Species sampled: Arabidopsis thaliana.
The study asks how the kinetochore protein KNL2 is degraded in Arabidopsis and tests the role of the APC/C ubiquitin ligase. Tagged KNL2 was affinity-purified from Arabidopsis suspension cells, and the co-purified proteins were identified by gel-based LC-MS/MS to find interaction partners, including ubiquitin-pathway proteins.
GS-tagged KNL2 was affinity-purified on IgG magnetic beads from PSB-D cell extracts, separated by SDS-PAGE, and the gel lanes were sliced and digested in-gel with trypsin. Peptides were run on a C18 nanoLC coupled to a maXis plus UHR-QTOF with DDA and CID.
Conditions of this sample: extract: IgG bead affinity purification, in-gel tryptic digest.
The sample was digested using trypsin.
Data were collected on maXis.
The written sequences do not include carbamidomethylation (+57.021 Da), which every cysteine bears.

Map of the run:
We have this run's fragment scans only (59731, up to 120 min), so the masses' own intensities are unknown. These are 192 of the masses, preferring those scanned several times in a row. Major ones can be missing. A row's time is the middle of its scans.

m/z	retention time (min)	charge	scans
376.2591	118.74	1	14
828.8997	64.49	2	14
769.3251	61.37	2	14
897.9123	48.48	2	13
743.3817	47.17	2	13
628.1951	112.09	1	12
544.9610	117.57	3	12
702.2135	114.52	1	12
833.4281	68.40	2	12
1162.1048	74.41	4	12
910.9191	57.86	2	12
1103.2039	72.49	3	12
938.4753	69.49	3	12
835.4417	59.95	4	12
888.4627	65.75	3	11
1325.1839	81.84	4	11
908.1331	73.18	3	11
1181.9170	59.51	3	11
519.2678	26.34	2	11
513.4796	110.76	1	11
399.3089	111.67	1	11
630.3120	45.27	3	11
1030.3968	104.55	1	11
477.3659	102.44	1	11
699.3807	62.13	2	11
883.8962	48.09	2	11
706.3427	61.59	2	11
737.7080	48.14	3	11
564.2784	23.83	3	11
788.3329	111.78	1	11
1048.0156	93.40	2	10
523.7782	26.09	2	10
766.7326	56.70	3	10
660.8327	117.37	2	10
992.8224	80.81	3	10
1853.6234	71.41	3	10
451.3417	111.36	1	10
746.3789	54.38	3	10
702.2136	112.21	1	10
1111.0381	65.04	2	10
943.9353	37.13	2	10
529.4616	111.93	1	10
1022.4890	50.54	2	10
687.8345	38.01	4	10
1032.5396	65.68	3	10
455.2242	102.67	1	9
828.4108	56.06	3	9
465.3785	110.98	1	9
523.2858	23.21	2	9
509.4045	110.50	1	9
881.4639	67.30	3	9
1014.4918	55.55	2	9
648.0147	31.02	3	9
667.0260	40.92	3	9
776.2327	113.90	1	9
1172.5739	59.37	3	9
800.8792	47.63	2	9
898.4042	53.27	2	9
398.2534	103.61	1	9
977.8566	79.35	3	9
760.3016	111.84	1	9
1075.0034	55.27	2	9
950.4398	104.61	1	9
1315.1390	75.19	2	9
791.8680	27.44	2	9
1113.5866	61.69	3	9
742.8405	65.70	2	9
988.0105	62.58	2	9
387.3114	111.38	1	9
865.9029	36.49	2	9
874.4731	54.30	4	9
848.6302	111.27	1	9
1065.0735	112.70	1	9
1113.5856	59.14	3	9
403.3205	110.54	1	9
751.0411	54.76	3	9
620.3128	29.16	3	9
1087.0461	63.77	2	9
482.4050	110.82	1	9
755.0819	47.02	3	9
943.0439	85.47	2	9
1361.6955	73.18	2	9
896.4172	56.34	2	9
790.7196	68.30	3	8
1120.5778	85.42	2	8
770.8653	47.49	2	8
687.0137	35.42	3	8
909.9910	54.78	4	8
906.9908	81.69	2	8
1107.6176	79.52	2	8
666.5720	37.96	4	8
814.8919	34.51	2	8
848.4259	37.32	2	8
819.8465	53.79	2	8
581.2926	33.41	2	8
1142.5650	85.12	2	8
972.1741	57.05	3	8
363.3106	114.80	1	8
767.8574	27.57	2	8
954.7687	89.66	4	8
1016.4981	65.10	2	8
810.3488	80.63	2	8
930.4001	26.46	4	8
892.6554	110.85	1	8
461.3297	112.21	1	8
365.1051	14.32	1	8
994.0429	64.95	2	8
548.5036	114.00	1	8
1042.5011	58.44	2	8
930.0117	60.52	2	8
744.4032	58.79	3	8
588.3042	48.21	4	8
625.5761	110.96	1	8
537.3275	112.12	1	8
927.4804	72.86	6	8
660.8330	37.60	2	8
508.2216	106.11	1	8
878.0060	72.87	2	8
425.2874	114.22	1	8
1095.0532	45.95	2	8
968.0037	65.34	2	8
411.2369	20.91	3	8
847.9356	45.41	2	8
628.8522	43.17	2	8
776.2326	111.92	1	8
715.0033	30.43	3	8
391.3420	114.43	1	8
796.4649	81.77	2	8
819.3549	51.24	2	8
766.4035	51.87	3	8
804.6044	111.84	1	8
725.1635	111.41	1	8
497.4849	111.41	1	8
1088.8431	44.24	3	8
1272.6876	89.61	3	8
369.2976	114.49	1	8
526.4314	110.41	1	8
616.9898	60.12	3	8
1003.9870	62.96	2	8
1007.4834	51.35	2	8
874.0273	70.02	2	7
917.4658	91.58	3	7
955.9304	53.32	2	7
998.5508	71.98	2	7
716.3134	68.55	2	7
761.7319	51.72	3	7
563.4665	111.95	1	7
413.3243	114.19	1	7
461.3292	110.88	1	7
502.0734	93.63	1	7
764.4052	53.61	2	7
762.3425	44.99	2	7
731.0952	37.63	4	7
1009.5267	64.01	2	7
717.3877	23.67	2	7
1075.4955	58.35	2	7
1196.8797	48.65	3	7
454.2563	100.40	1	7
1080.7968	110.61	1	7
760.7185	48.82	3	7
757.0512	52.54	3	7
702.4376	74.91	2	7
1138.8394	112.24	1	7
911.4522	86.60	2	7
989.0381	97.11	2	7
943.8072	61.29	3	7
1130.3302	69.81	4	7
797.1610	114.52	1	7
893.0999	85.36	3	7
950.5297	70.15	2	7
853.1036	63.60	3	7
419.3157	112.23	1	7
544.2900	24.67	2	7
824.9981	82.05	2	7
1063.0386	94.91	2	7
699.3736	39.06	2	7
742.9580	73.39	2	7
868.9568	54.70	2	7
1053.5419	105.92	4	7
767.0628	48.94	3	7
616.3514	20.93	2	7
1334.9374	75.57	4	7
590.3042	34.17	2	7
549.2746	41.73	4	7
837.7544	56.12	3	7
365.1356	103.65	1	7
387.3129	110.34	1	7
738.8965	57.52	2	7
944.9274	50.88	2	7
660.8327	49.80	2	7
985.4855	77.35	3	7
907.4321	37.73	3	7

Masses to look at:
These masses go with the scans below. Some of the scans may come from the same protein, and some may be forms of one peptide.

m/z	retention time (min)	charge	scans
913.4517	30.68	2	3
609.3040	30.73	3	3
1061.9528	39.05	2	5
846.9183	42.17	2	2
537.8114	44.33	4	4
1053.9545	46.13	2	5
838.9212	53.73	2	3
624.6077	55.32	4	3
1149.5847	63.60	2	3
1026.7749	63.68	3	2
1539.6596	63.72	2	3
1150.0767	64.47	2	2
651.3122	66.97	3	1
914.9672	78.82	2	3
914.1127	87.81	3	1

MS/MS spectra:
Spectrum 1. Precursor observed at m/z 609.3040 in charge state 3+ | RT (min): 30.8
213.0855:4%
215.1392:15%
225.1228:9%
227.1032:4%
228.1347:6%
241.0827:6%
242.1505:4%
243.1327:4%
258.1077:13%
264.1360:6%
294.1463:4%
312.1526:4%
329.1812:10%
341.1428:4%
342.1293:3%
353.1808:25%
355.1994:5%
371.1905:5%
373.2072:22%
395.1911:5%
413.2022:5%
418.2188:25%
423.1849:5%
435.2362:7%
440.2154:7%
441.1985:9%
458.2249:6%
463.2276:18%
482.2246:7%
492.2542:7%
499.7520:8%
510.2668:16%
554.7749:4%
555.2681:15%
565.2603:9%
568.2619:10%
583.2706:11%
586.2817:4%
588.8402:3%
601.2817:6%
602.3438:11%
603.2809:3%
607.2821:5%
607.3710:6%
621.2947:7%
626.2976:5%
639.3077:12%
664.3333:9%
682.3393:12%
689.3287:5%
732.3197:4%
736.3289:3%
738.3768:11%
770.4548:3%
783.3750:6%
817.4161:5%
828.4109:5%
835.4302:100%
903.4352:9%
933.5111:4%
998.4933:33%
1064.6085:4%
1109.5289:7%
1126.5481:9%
Proposed peptide: ELQETVQYPVEHPEK
Match confidence: near certain
From: Cell division control protein 48 homolog A (CDC48A, P54609) (or a close relative)
Assigned peaks:
a2 215.1392
b2-H2O 225.1228
internal-PE 227.1032
internal-VQ 228.1347
internal-LQ 242.1505
b2 243.1327
internal-QE 258.1077
internal-TVQ 329.1812
b3-H2O 353.1808
y3-H2O 355.1994
b3 371.1905
y3 373.2072
y7^2 418.2188
internal-QETV 458.2249
internal-PVEH 463.2276
b4-H2O 482.2246
y4-H2O 492.2542
y8^2 499.7520
y4 510.2668
y9-H2O^2 554.7749
y9-NH3^2 555.2681
b5-H2O 583.2706
b5 601.2817
y5-H2O 621.2947
y5 639.3077
b6-H2O 682.3393
internal-PVEHPE 689.3287
y6 738.3768
y13-H2O^2 783.3750
y7-H2O 817.4161
b7 828.4109
y7 835.4302
y8 998.4933
y9-NH3 1109.5289
y9 1126.5481

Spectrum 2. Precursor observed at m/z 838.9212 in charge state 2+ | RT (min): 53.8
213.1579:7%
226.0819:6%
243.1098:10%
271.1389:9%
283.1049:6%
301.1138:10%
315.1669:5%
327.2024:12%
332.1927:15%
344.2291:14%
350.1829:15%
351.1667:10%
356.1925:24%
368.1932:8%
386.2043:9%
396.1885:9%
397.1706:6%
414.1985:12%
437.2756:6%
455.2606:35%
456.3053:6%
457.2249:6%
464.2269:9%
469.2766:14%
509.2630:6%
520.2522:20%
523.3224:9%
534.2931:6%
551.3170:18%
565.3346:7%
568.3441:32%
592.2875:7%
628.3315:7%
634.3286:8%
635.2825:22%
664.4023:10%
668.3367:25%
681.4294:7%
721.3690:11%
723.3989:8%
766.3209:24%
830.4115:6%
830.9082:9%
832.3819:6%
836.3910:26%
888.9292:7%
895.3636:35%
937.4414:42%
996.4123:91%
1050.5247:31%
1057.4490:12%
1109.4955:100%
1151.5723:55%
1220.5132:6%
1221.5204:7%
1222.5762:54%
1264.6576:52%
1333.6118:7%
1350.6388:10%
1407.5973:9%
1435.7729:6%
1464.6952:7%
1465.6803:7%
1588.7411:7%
Proposed peptide: VLNQLLTEMDGMNAK
Match confidence: near certain
From: Cell division control protein 48 homolog A (CDC48A, P54609) (or a close relative)
Assigned peaks:
b2 213.1579
internal-NQ 243.1098
y3-NH3 315.1669
b3 327.2024
y3 332.1927
internal-LNQ 356.1925
b4 455.2606
internal-LNQL 469.2766
y5 520.2522
b5-NH3 551.3170
b5 568.3441
y6 635.2825
b6-NH3 664.4023
b6 681.4294
y7 766.3209
precursor-NH3^2 830.4115
precursor-NH3^2 isotope 830.9082
y8 895.3636
y9 996.4123
y10 1109.4955
y11 1222.5762
y12-NH3 1333.6118
y12 1350.6388

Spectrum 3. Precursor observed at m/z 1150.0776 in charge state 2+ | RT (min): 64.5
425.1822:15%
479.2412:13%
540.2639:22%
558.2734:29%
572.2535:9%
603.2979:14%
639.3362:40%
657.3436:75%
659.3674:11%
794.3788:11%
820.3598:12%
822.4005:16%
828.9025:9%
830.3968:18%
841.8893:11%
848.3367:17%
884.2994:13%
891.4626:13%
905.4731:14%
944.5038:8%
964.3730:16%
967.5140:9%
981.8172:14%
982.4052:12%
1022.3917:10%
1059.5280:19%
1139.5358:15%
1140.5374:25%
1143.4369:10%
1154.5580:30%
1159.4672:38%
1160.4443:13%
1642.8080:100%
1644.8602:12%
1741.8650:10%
Proposed peptide: ETVVEVPNVSWN(+0.98)DIGGLENVK
Match confidence: very likely
From: Cell division control protein 48 homolog A (CDC48A, P54609)
Assigned peaks:
b5-H2O 540.2639
b5 558.2734
b6-H2O 639.3362
b6 657.3436
y6 659.3674
y9 944.5038
b9 967.5140
y10 1059.5280
y15 1642.8080
y16 1741.8650

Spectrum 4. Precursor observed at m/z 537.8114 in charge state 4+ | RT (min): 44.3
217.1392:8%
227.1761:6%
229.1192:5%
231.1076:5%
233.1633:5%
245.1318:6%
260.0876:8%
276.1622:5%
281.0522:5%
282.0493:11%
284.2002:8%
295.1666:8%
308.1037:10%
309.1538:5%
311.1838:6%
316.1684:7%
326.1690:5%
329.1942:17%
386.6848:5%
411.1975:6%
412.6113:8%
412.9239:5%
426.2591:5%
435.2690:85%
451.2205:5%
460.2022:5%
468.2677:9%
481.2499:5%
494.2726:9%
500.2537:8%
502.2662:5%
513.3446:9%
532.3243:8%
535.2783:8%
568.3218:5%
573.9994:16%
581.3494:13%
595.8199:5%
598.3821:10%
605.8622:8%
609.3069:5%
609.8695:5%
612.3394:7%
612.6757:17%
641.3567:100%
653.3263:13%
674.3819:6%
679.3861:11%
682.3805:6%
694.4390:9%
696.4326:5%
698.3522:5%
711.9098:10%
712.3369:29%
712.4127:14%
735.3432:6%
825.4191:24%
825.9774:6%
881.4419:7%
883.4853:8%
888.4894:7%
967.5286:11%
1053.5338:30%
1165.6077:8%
Proposed peptide: IIGATNRPDIIDSALLRPGR
Match confidence: very likely
From: Cell division control protein 48 homolog A (CDC48A, P54609) (or a close relative)
Assigned peaks:
b2 227.1761
internal-DI 229.1192
b3 284.2002
y3-H2O 311.1838
y3 329.1942
y8-H2O^2 426.2591
y8^2 435.2690
y4-NH3 468.2677
y5-NH3 581.3494
y5 598.3821
y11^2 605.8622
y18^3 641.3567
y6-NH3 694.4390
y13^2 711.9098
y13^2 isotope 712.4127
y16-H2O^2 888.4894
y9-NH3 967.5286

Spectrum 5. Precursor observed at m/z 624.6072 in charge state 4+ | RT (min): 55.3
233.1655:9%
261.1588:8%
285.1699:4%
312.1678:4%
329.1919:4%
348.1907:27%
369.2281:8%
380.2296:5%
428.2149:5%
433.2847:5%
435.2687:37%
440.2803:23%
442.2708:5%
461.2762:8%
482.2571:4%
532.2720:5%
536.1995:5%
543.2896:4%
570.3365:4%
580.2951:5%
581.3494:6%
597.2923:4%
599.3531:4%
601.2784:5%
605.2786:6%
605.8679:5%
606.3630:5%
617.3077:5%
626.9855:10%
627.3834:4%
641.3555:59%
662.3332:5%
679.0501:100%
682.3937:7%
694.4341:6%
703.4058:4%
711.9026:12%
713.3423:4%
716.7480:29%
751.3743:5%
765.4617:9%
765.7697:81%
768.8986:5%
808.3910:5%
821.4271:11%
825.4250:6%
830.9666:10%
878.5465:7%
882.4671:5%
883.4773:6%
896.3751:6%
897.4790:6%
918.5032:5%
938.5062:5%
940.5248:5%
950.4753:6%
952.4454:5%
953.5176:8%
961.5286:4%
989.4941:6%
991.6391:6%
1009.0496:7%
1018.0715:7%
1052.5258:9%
Against scan 4, the neutral mass is about 347.18 Da heavier. The peaks in common include that scan's y3, y8^2, y11^2, y13^2 and y18^3.
Proposed peptide: TVFIIGATNRPDIIDSALLRPGR
Match confidence: very likely
From: Cell division control protein 48 homolog A (CDC48A, P54609) (or a close relative)
Assigned peaks:
internal-FI-CO 233.1655
internal-FI 261.1588
y3-NH3 312.1678
y3 329.1919
b3 348.1907
y8^2 435.2687
b4 461.2762
y5-NH3 581.3494
y11^2 605.8679
y18^3 641.3555
y19^3 679.0501
y6-NH3 694.4341
y13^2 711.9026
y20^3 716.7480
y21^3 765.7697
y18^2 961.5286
y19^2 1018.0715

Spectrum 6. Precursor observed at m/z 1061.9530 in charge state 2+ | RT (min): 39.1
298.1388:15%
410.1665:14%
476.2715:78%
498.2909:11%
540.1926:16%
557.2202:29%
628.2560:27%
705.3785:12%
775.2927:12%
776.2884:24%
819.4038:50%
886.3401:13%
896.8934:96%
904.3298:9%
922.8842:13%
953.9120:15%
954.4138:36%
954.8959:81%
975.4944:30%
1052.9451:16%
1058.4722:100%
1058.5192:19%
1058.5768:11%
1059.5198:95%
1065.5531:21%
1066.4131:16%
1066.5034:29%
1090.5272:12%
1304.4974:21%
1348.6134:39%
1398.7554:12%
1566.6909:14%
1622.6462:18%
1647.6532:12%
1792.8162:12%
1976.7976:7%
Proposed peptide: SENPEAM(+15.99)EEDGVDEVSEIK
Match confidence: near certain
From: Cell division control protein 48 homolog A (CDC48A, P54609)
Assigned peaks:
internal-PEA 298.1388
b4-H2O 410.1665
y4 476.2715
b5-NH3 540.1926
b5 557.2202
b6 628.2560
b7 775.2927
y7 819.4038
y16^2 896.8934
b8 904.3298
y17^2 953.9120
y9 975.4944
precursor-H2O^2 1052.9451
y10 1090.5272
b12 1304.4974
y12 1348.6134
y14 1566.6909
b15 1647.6532
b18 1976.7976

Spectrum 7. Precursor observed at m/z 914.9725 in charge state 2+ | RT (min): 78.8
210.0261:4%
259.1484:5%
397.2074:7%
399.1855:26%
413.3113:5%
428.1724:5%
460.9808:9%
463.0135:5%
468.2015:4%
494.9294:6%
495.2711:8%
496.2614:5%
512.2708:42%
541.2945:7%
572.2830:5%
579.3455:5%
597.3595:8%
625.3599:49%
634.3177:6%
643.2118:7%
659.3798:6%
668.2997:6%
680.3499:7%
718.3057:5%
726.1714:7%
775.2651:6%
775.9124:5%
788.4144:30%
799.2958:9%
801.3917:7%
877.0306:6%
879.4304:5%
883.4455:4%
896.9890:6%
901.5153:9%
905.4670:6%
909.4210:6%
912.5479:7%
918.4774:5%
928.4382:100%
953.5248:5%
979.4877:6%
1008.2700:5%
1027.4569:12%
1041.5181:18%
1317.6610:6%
Proposed peptide: (+42.01)-LDQLIYIPLPDEDSR
Match confidence: toss-up
From: Cell division control protein 48 homolog A (CDC48A, P54609) (or a close relative), if the peptide is right
Assigned peaks:
b3 399.1855
b4 512.2708
a5 597.3595
b5 625.3599
y6 718.3057
b6 788.4144
b7 901.5153
y8 928.4382
y9 1041.5181
y11 1317.6610

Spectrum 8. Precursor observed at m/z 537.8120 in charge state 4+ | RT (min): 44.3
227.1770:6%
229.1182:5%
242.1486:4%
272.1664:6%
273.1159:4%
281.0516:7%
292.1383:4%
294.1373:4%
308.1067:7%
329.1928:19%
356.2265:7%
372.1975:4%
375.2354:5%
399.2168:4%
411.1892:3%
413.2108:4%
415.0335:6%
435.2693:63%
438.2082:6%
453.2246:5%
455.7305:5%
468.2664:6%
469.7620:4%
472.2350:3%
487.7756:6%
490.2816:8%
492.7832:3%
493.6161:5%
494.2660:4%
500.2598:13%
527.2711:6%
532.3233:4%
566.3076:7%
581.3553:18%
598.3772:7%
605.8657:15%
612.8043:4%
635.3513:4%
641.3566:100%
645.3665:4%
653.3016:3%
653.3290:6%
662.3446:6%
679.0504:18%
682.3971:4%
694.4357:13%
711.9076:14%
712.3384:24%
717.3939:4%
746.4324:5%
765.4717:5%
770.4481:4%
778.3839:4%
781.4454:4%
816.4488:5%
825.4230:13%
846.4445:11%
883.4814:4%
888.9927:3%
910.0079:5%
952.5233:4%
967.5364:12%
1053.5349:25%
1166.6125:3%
The same precursor as scan 4 and at about the same time. Recurring here: that scan's b2, y3, y5, y8^2, y11^2, y13^2 and y18^3.
Proposed peptide: IIGATNRPDIIDSALLRPGR
Match confidence: very likely
From: Cell division control protein 48 homolog A (CDC48A, P54609) (or a close relative)
Assigned peaks:
b2 227.1770
internal-DI 229.1182
internal-IGA 242.1486
y3 329.1928
internal-TNR 372.1975
y8^2 435.2693
y4-NH3 468.2664
y9^2 492.7832
y5-NH3 581.3553
y5 598.3772
y11^2 605.8657
y18^3 641.3566
y19^3 679.0504
y6-NH3 694.4357
y13^2 711.9076
y7-NH3 765.4717
y14-NH3^2 781.4454
y16-NH3^2 888.9927
y18-H2O^2 952.5233
y9-NH3 967.5364

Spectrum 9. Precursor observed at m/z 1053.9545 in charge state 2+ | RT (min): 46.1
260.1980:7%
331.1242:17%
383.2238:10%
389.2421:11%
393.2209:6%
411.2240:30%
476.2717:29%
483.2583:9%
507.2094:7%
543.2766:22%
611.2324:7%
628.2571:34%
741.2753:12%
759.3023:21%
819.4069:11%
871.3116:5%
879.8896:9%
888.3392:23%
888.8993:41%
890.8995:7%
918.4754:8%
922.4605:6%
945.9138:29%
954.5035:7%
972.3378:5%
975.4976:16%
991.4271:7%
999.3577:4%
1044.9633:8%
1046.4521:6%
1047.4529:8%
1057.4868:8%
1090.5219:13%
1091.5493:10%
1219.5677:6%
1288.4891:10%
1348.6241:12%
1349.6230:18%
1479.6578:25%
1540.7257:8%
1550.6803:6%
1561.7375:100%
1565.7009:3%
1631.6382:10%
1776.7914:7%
Against scan 6, the neutral mass is about 16.00 Da lighter. Recurring here: scan 6's b6, y4, y7, y9, y10 and y12. Shifted by that mass: scan 6's b7 to 759.3023, b8 to 888.3392, b12 to 1288.4891, b15 to 1631.6382, y14 to 1550.6803.
Proposed peptide: SENPEAMEEDGVDEVSEIK
Match confidence: near certain
From: Cell division control protein 48 homolog A (CDC48A, P54609)
Assigned peaks:
y2 260.1980
b3 331.1242
y3 389.2421
y4 476.2717
b6-NH3 611.2324
b6 628.2571
b7-H2O 741.2753
b7 759.3023
y7 819.4069
b8-NH3 871.3116
y16-H2O^2 879.8896
b8 888.3392
y16^2 888.8993
y8 918.4754
y17^2 945.9138
y9 975.4976
b9-H2O 999.3577
precursor-H2O^2 1044.9633
y10 1090.5219
y11 1219.5677
b12 1288.4891
y12 1348.6241
y12 isotope 1349.6230
y13 1479.6578
y14 1550.6803
b15 1631.6382
y16 1776.7914

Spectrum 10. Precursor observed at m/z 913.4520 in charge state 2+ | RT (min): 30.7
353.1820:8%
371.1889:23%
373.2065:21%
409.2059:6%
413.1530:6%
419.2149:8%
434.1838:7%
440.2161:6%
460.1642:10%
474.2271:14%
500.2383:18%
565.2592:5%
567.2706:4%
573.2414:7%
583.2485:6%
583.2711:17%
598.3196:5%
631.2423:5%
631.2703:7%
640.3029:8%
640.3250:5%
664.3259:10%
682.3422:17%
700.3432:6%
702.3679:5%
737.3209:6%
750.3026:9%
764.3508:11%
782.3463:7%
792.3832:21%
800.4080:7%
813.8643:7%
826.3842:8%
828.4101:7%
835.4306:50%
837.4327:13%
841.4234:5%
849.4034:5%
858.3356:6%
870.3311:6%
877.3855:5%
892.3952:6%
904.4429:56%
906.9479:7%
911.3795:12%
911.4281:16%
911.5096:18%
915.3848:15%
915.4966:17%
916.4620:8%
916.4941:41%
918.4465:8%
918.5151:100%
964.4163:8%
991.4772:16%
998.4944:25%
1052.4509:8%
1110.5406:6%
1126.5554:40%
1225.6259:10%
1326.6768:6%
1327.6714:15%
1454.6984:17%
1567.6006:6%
The same neutral mass as scan 1, in a different charge state and at about the same time. Shared peaks include scan 1's b3, b7, y3, y7, y8 and y9.
Proposed peptide: ELQETVQYPVEHPEK
Match confidence: near certain
From: Cell division control protein 48 homolog A (CDC48A, P54609) (or a close relative)
Assigned peaks:
b3-H2O 353.1820
b3 371.1889
y3 373.2065
y7-H2O^2 409.2059
b4 500.2383
b5-H2O 583.2711
b6-H2O 682.3422
b6 700.3432
y13^2 792.3832
b7 828.4101
y7 835.4306
precursor-H2O^2 904.4429
b8 991.4772
y8 998.4944
y9 1126.5554
y10 1225.6259
y11 1326.6768

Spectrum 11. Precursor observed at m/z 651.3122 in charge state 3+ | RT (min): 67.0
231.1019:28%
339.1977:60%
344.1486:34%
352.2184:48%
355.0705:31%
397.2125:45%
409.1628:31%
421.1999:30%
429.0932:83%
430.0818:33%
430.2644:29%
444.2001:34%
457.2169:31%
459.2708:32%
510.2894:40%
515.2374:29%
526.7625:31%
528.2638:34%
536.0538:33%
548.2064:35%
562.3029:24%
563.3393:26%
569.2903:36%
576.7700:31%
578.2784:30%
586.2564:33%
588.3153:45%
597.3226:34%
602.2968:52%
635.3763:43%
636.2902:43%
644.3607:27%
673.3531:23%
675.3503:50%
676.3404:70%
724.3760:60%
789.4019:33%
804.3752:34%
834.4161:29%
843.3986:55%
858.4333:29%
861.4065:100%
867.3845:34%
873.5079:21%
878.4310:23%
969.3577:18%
Proposed peptide: GPELLTM(+15.99)WFGESEANVR
Match confidence: very likely
From: Cell division control protein 48 homolog A (CDC48A, P54609) (or a close relative)
Assigned peaks:
b4 397.2125
y4 459.2708
b5 510.2894
y5 588.3153
y6 675.3503
y7 804.3752
y8-H2O 843.3986
y8 861.4065

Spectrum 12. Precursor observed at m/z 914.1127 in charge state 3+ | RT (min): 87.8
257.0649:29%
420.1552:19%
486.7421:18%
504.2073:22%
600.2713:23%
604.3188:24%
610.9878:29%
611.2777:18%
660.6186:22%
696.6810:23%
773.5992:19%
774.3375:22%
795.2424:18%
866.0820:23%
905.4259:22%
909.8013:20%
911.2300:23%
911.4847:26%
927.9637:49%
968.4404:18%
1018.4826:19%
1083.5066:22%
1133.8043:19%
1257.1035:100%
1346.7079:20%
Proposed peptide: NIDHVGEGSDQKKNSISGNSINVDGR
Match confidence: toss-up
From: RING-type E3 ubiquitin transferase (AXX17_At2g13990, A0A178W076), if the peptide is right
Assigned peaks:
b10-NH3^2 504.2073
b17^2 905.4259
y10 1018.4826
y24^2 1257.1035

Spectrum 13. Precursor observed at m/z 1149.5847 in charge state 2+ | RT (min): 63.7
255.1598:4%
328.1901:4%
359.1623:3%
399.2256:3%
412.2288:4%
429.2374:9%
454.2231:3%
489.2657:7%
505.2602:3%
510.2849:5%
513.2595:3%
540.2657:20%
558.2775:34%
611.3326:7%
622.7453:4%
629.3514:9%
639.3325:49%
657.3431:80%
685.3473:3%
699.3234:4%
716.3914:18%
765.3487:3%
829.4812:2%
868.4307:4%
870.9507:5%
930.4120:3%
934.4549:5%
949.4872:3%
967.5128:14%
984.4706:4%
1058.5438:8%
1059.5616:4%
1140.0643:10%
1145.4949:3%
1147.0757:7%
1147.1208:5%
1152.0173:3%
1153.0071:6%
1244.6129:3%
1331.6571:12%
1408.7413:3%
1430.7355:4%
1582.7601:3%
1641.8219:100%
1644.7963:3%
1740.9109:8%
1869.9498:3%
Relative to scan 3, this peptide measures about 0.99 Da lighter. Recurring here: scan 3's b5, b6 and b9. Moved by the same mass: that scan's y10 to 1058.5438, y15 to 1641.8219, y16 to 1740.9109.
Proposed peptide: ETVVEVPNVSWNDIGGLENVK
Match confidence: near certain
From: Cell division control protein 48 homolog A (CDC48A, P54609)
Assigned peaks:
b4 429.2374
y4 489.2657
b5-H2O 540.2657
b5 558.2775
a6 629.3514
b6-H2O 639.3325
b6 657.3431
y7 716.3914
y8 829.4812
b8 868.4307
y16^2 870.9507
b9-H2O 949.4872
b9 967.5128
y10 1058.5438
y11 1244.6129
y12 1331.6571
y13 1430.7355
b14 1582.7601
y15 1641.8219
y16 1740.9109
y17 1869.9498

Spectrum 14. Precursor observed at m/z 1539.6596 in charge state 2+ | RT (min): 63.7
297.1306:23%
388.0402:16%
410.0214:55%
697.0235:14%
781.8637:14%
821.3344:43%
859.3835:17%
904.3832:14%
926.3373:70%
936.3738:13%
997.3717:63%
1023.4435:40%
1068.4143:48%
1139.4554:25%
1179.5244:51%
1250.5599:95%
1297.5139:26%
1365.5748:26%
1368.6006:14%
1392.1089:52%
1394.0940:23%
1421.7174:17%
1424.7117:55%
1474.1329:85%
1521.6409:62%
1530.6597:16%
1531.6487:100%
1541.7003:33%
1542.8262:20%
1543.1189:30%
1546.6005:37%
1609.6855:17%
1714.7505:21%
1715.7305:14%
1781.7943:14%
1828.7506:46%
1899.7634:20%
Proposed peptide: FENSAGSGATTGVADPFATSAAAAGDDDDLYN
Match confidence: very likely
From: Cell division control protein 48 homolog A (CDC48A, P54609)
Assigned peaks:
b9 821.3344
b10-H2O 904.3832
y8 926.3373
y9 997.3717
b11 1023.4435
y10 1068.4143
y11 1139.4554
b13 1179.5244
b14 1250.5599
y13 1297.5139
b15 1365.5748
precursor-H2O^2 1530.6597
b17 1609.6855
b19 1781.7943
y18 1828.7506
y19 1899.7634

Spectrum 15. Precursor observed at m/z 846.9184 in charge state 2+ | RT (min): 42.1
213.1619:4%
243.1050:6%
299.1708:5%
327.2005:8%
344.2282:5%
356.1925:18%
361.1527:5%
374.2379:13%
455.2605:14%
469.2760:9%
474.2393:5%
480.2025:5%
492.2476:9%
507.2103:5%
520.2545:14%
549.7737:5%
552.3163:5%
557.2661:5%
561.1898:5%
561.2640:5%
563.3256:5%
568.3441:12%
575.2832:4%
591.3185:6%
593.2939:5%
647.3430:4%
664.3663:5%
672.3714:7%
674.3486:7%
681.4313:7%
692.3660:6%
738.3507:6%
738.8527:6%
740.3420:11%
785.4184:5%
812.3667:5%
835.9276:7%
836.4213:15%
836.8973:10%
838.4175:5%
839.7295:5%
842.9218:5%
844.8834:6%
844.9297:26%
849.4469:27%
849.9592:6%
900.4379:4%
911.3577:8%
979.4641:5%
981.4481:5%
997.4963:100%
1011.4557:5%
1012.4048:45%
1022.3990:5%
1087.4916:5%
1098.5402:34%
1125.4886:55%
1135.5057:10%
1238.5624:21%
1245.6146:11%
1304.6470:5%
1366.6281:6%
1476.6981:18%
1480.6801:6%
Against scan 2, this peptide measures about 15.99 Da heavier. The peaks in common include that scan's b2, b3, b4, b5, b6 and y5. Moved by the same mass: scan 2's y8 to 911.3577, y9 to 1012.4048, y10 to 1125.4886, y11 to 1238.5624, y12 to 1366.6281.
Proposed peptide: VLNQLLTEM(+15.99)DGMNAK
Match confidence: near certain
From: Cell division control protein 48 homolog A (CDC48A, P54609) (or a close relative)
Assigned peaks:
b2 213.1619
b3 327.2005
internal-LNQ 356.1925
b4 455.2605
internal-LNQL 469.2760
y5 520.2545
b5 568.3441
b6 681.4313
y8 911.3577
y9 1012.4048
y10 1125.4886
y11 1238.5624
y12 1366.6281
y13 1480.6801

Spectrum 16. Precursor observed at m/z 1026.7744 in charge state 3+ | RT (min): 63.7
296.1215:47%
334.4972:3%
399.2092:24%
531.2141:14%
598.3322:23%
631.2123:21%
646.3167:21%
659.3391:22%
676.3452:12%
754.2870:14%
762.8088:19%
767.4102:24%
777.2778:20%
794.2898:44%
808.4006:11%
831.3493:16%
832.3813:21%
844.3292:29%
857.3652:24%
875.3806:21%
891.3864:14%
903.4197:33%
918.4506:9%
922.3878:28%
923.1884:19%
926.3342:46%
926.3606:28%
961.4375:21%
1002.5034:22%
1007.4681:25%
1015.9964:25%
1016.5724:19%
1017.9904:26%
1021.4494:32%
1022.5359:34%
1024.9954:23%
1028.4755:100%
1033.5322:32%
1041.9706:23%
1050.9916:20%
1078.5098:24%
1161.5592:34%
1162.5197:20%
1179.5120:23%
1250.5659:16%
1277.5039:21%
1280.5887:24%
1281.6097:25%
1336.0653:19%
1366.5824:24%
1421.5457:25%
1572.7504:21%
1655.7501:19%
Same neutral mass as scan 14, at another charge and at about the same time. Recurring here: scan 14's b13, b14 and y8.
Proposed peptide: FENSAGSGATTGVADPFATSAAAAGDDDDLYN
Match confidence: toss-up
From: Cell division control protein 48 homolog A (CDC48A, P54609), if the peptide is right
Assigned peaks:
y2 296.1215
b5-H2O 531.2141
y6 754.2870
b10 922.3878
y8 926.3342
b13 1179.5120
b14 1250.5659

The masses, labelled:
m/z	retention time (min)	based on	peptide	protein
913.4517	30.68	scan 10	ELQETVQYPVEHPEK	CDC48A (or a close relative)
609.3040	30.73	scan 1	ELQETVQYPVEHPEK	CDC48A (or a close relative)
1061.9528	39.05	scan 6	SENPEAM(+15.99)EEDGVDEVSEIK	CDC48A
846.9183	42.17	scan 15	VLNQLLTEM(+15.99)DGMNAK	CDC48A (or a close relative)
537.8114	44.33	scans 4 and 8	IIGATNRPDIIDSALLRPGR	CDC48A (or a close relative)
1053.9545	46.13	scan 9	SENPEAMEEDGVDEVSEIK	CDC48A
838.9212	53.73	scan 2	VLNQLLTEMDGMNAK	CDC48A (or a close relative)
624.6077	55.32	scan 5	TVFIIGATNRPDIIDSALLRPGR	CDC48A (or a close relative)
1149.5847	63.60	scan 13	ETVVEVPNVSWNDIGGLENVK	CDC48A
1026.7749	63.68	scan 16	FENSAGSGATTGVADPFATSAAAAGDDDDLYN (uncertain)	CDC48A, if the peptide is right
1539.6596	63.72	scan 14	FENSAGSGATTGVADPFATSAAAAGDDDDLYN	CDC48A
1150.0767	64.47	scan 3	ETVVEVPNVSWN(+0.98)DIGGLENVK	CDC48A
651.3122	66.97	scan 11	GPELLTM(+15.99)WFGESEANVR	CDC48A (or a close relative)
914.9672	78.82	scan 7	(+42.01)-LDQLIYIPLPDEDSR (only a guess)	CDC48A (or a close relative), if the peptide is right
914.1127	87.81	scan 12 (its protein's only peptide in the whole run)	NIDHVGEGSDQKKNSISGNSINVDGR (uncertain)	RING-type E3 ubiquitin transferase (A0A178W076), if the peptide is right (rests on one peptide)

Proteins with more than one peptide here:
- Scans 1, 2, 3, 4, 5, 6, 8, 9, 10, 11, 13, 14 and 15: 8 peptides of Cell division control protein 48 homolog A (CDC48A, P54609). These scans cover residues 469-489, 491-505, 547-563, 604-618, 620-642, 718-736 and 778-809 of its 809 residues. 5 of the peptides could also come from a close relative. Scans 7 and 16 may belong here too.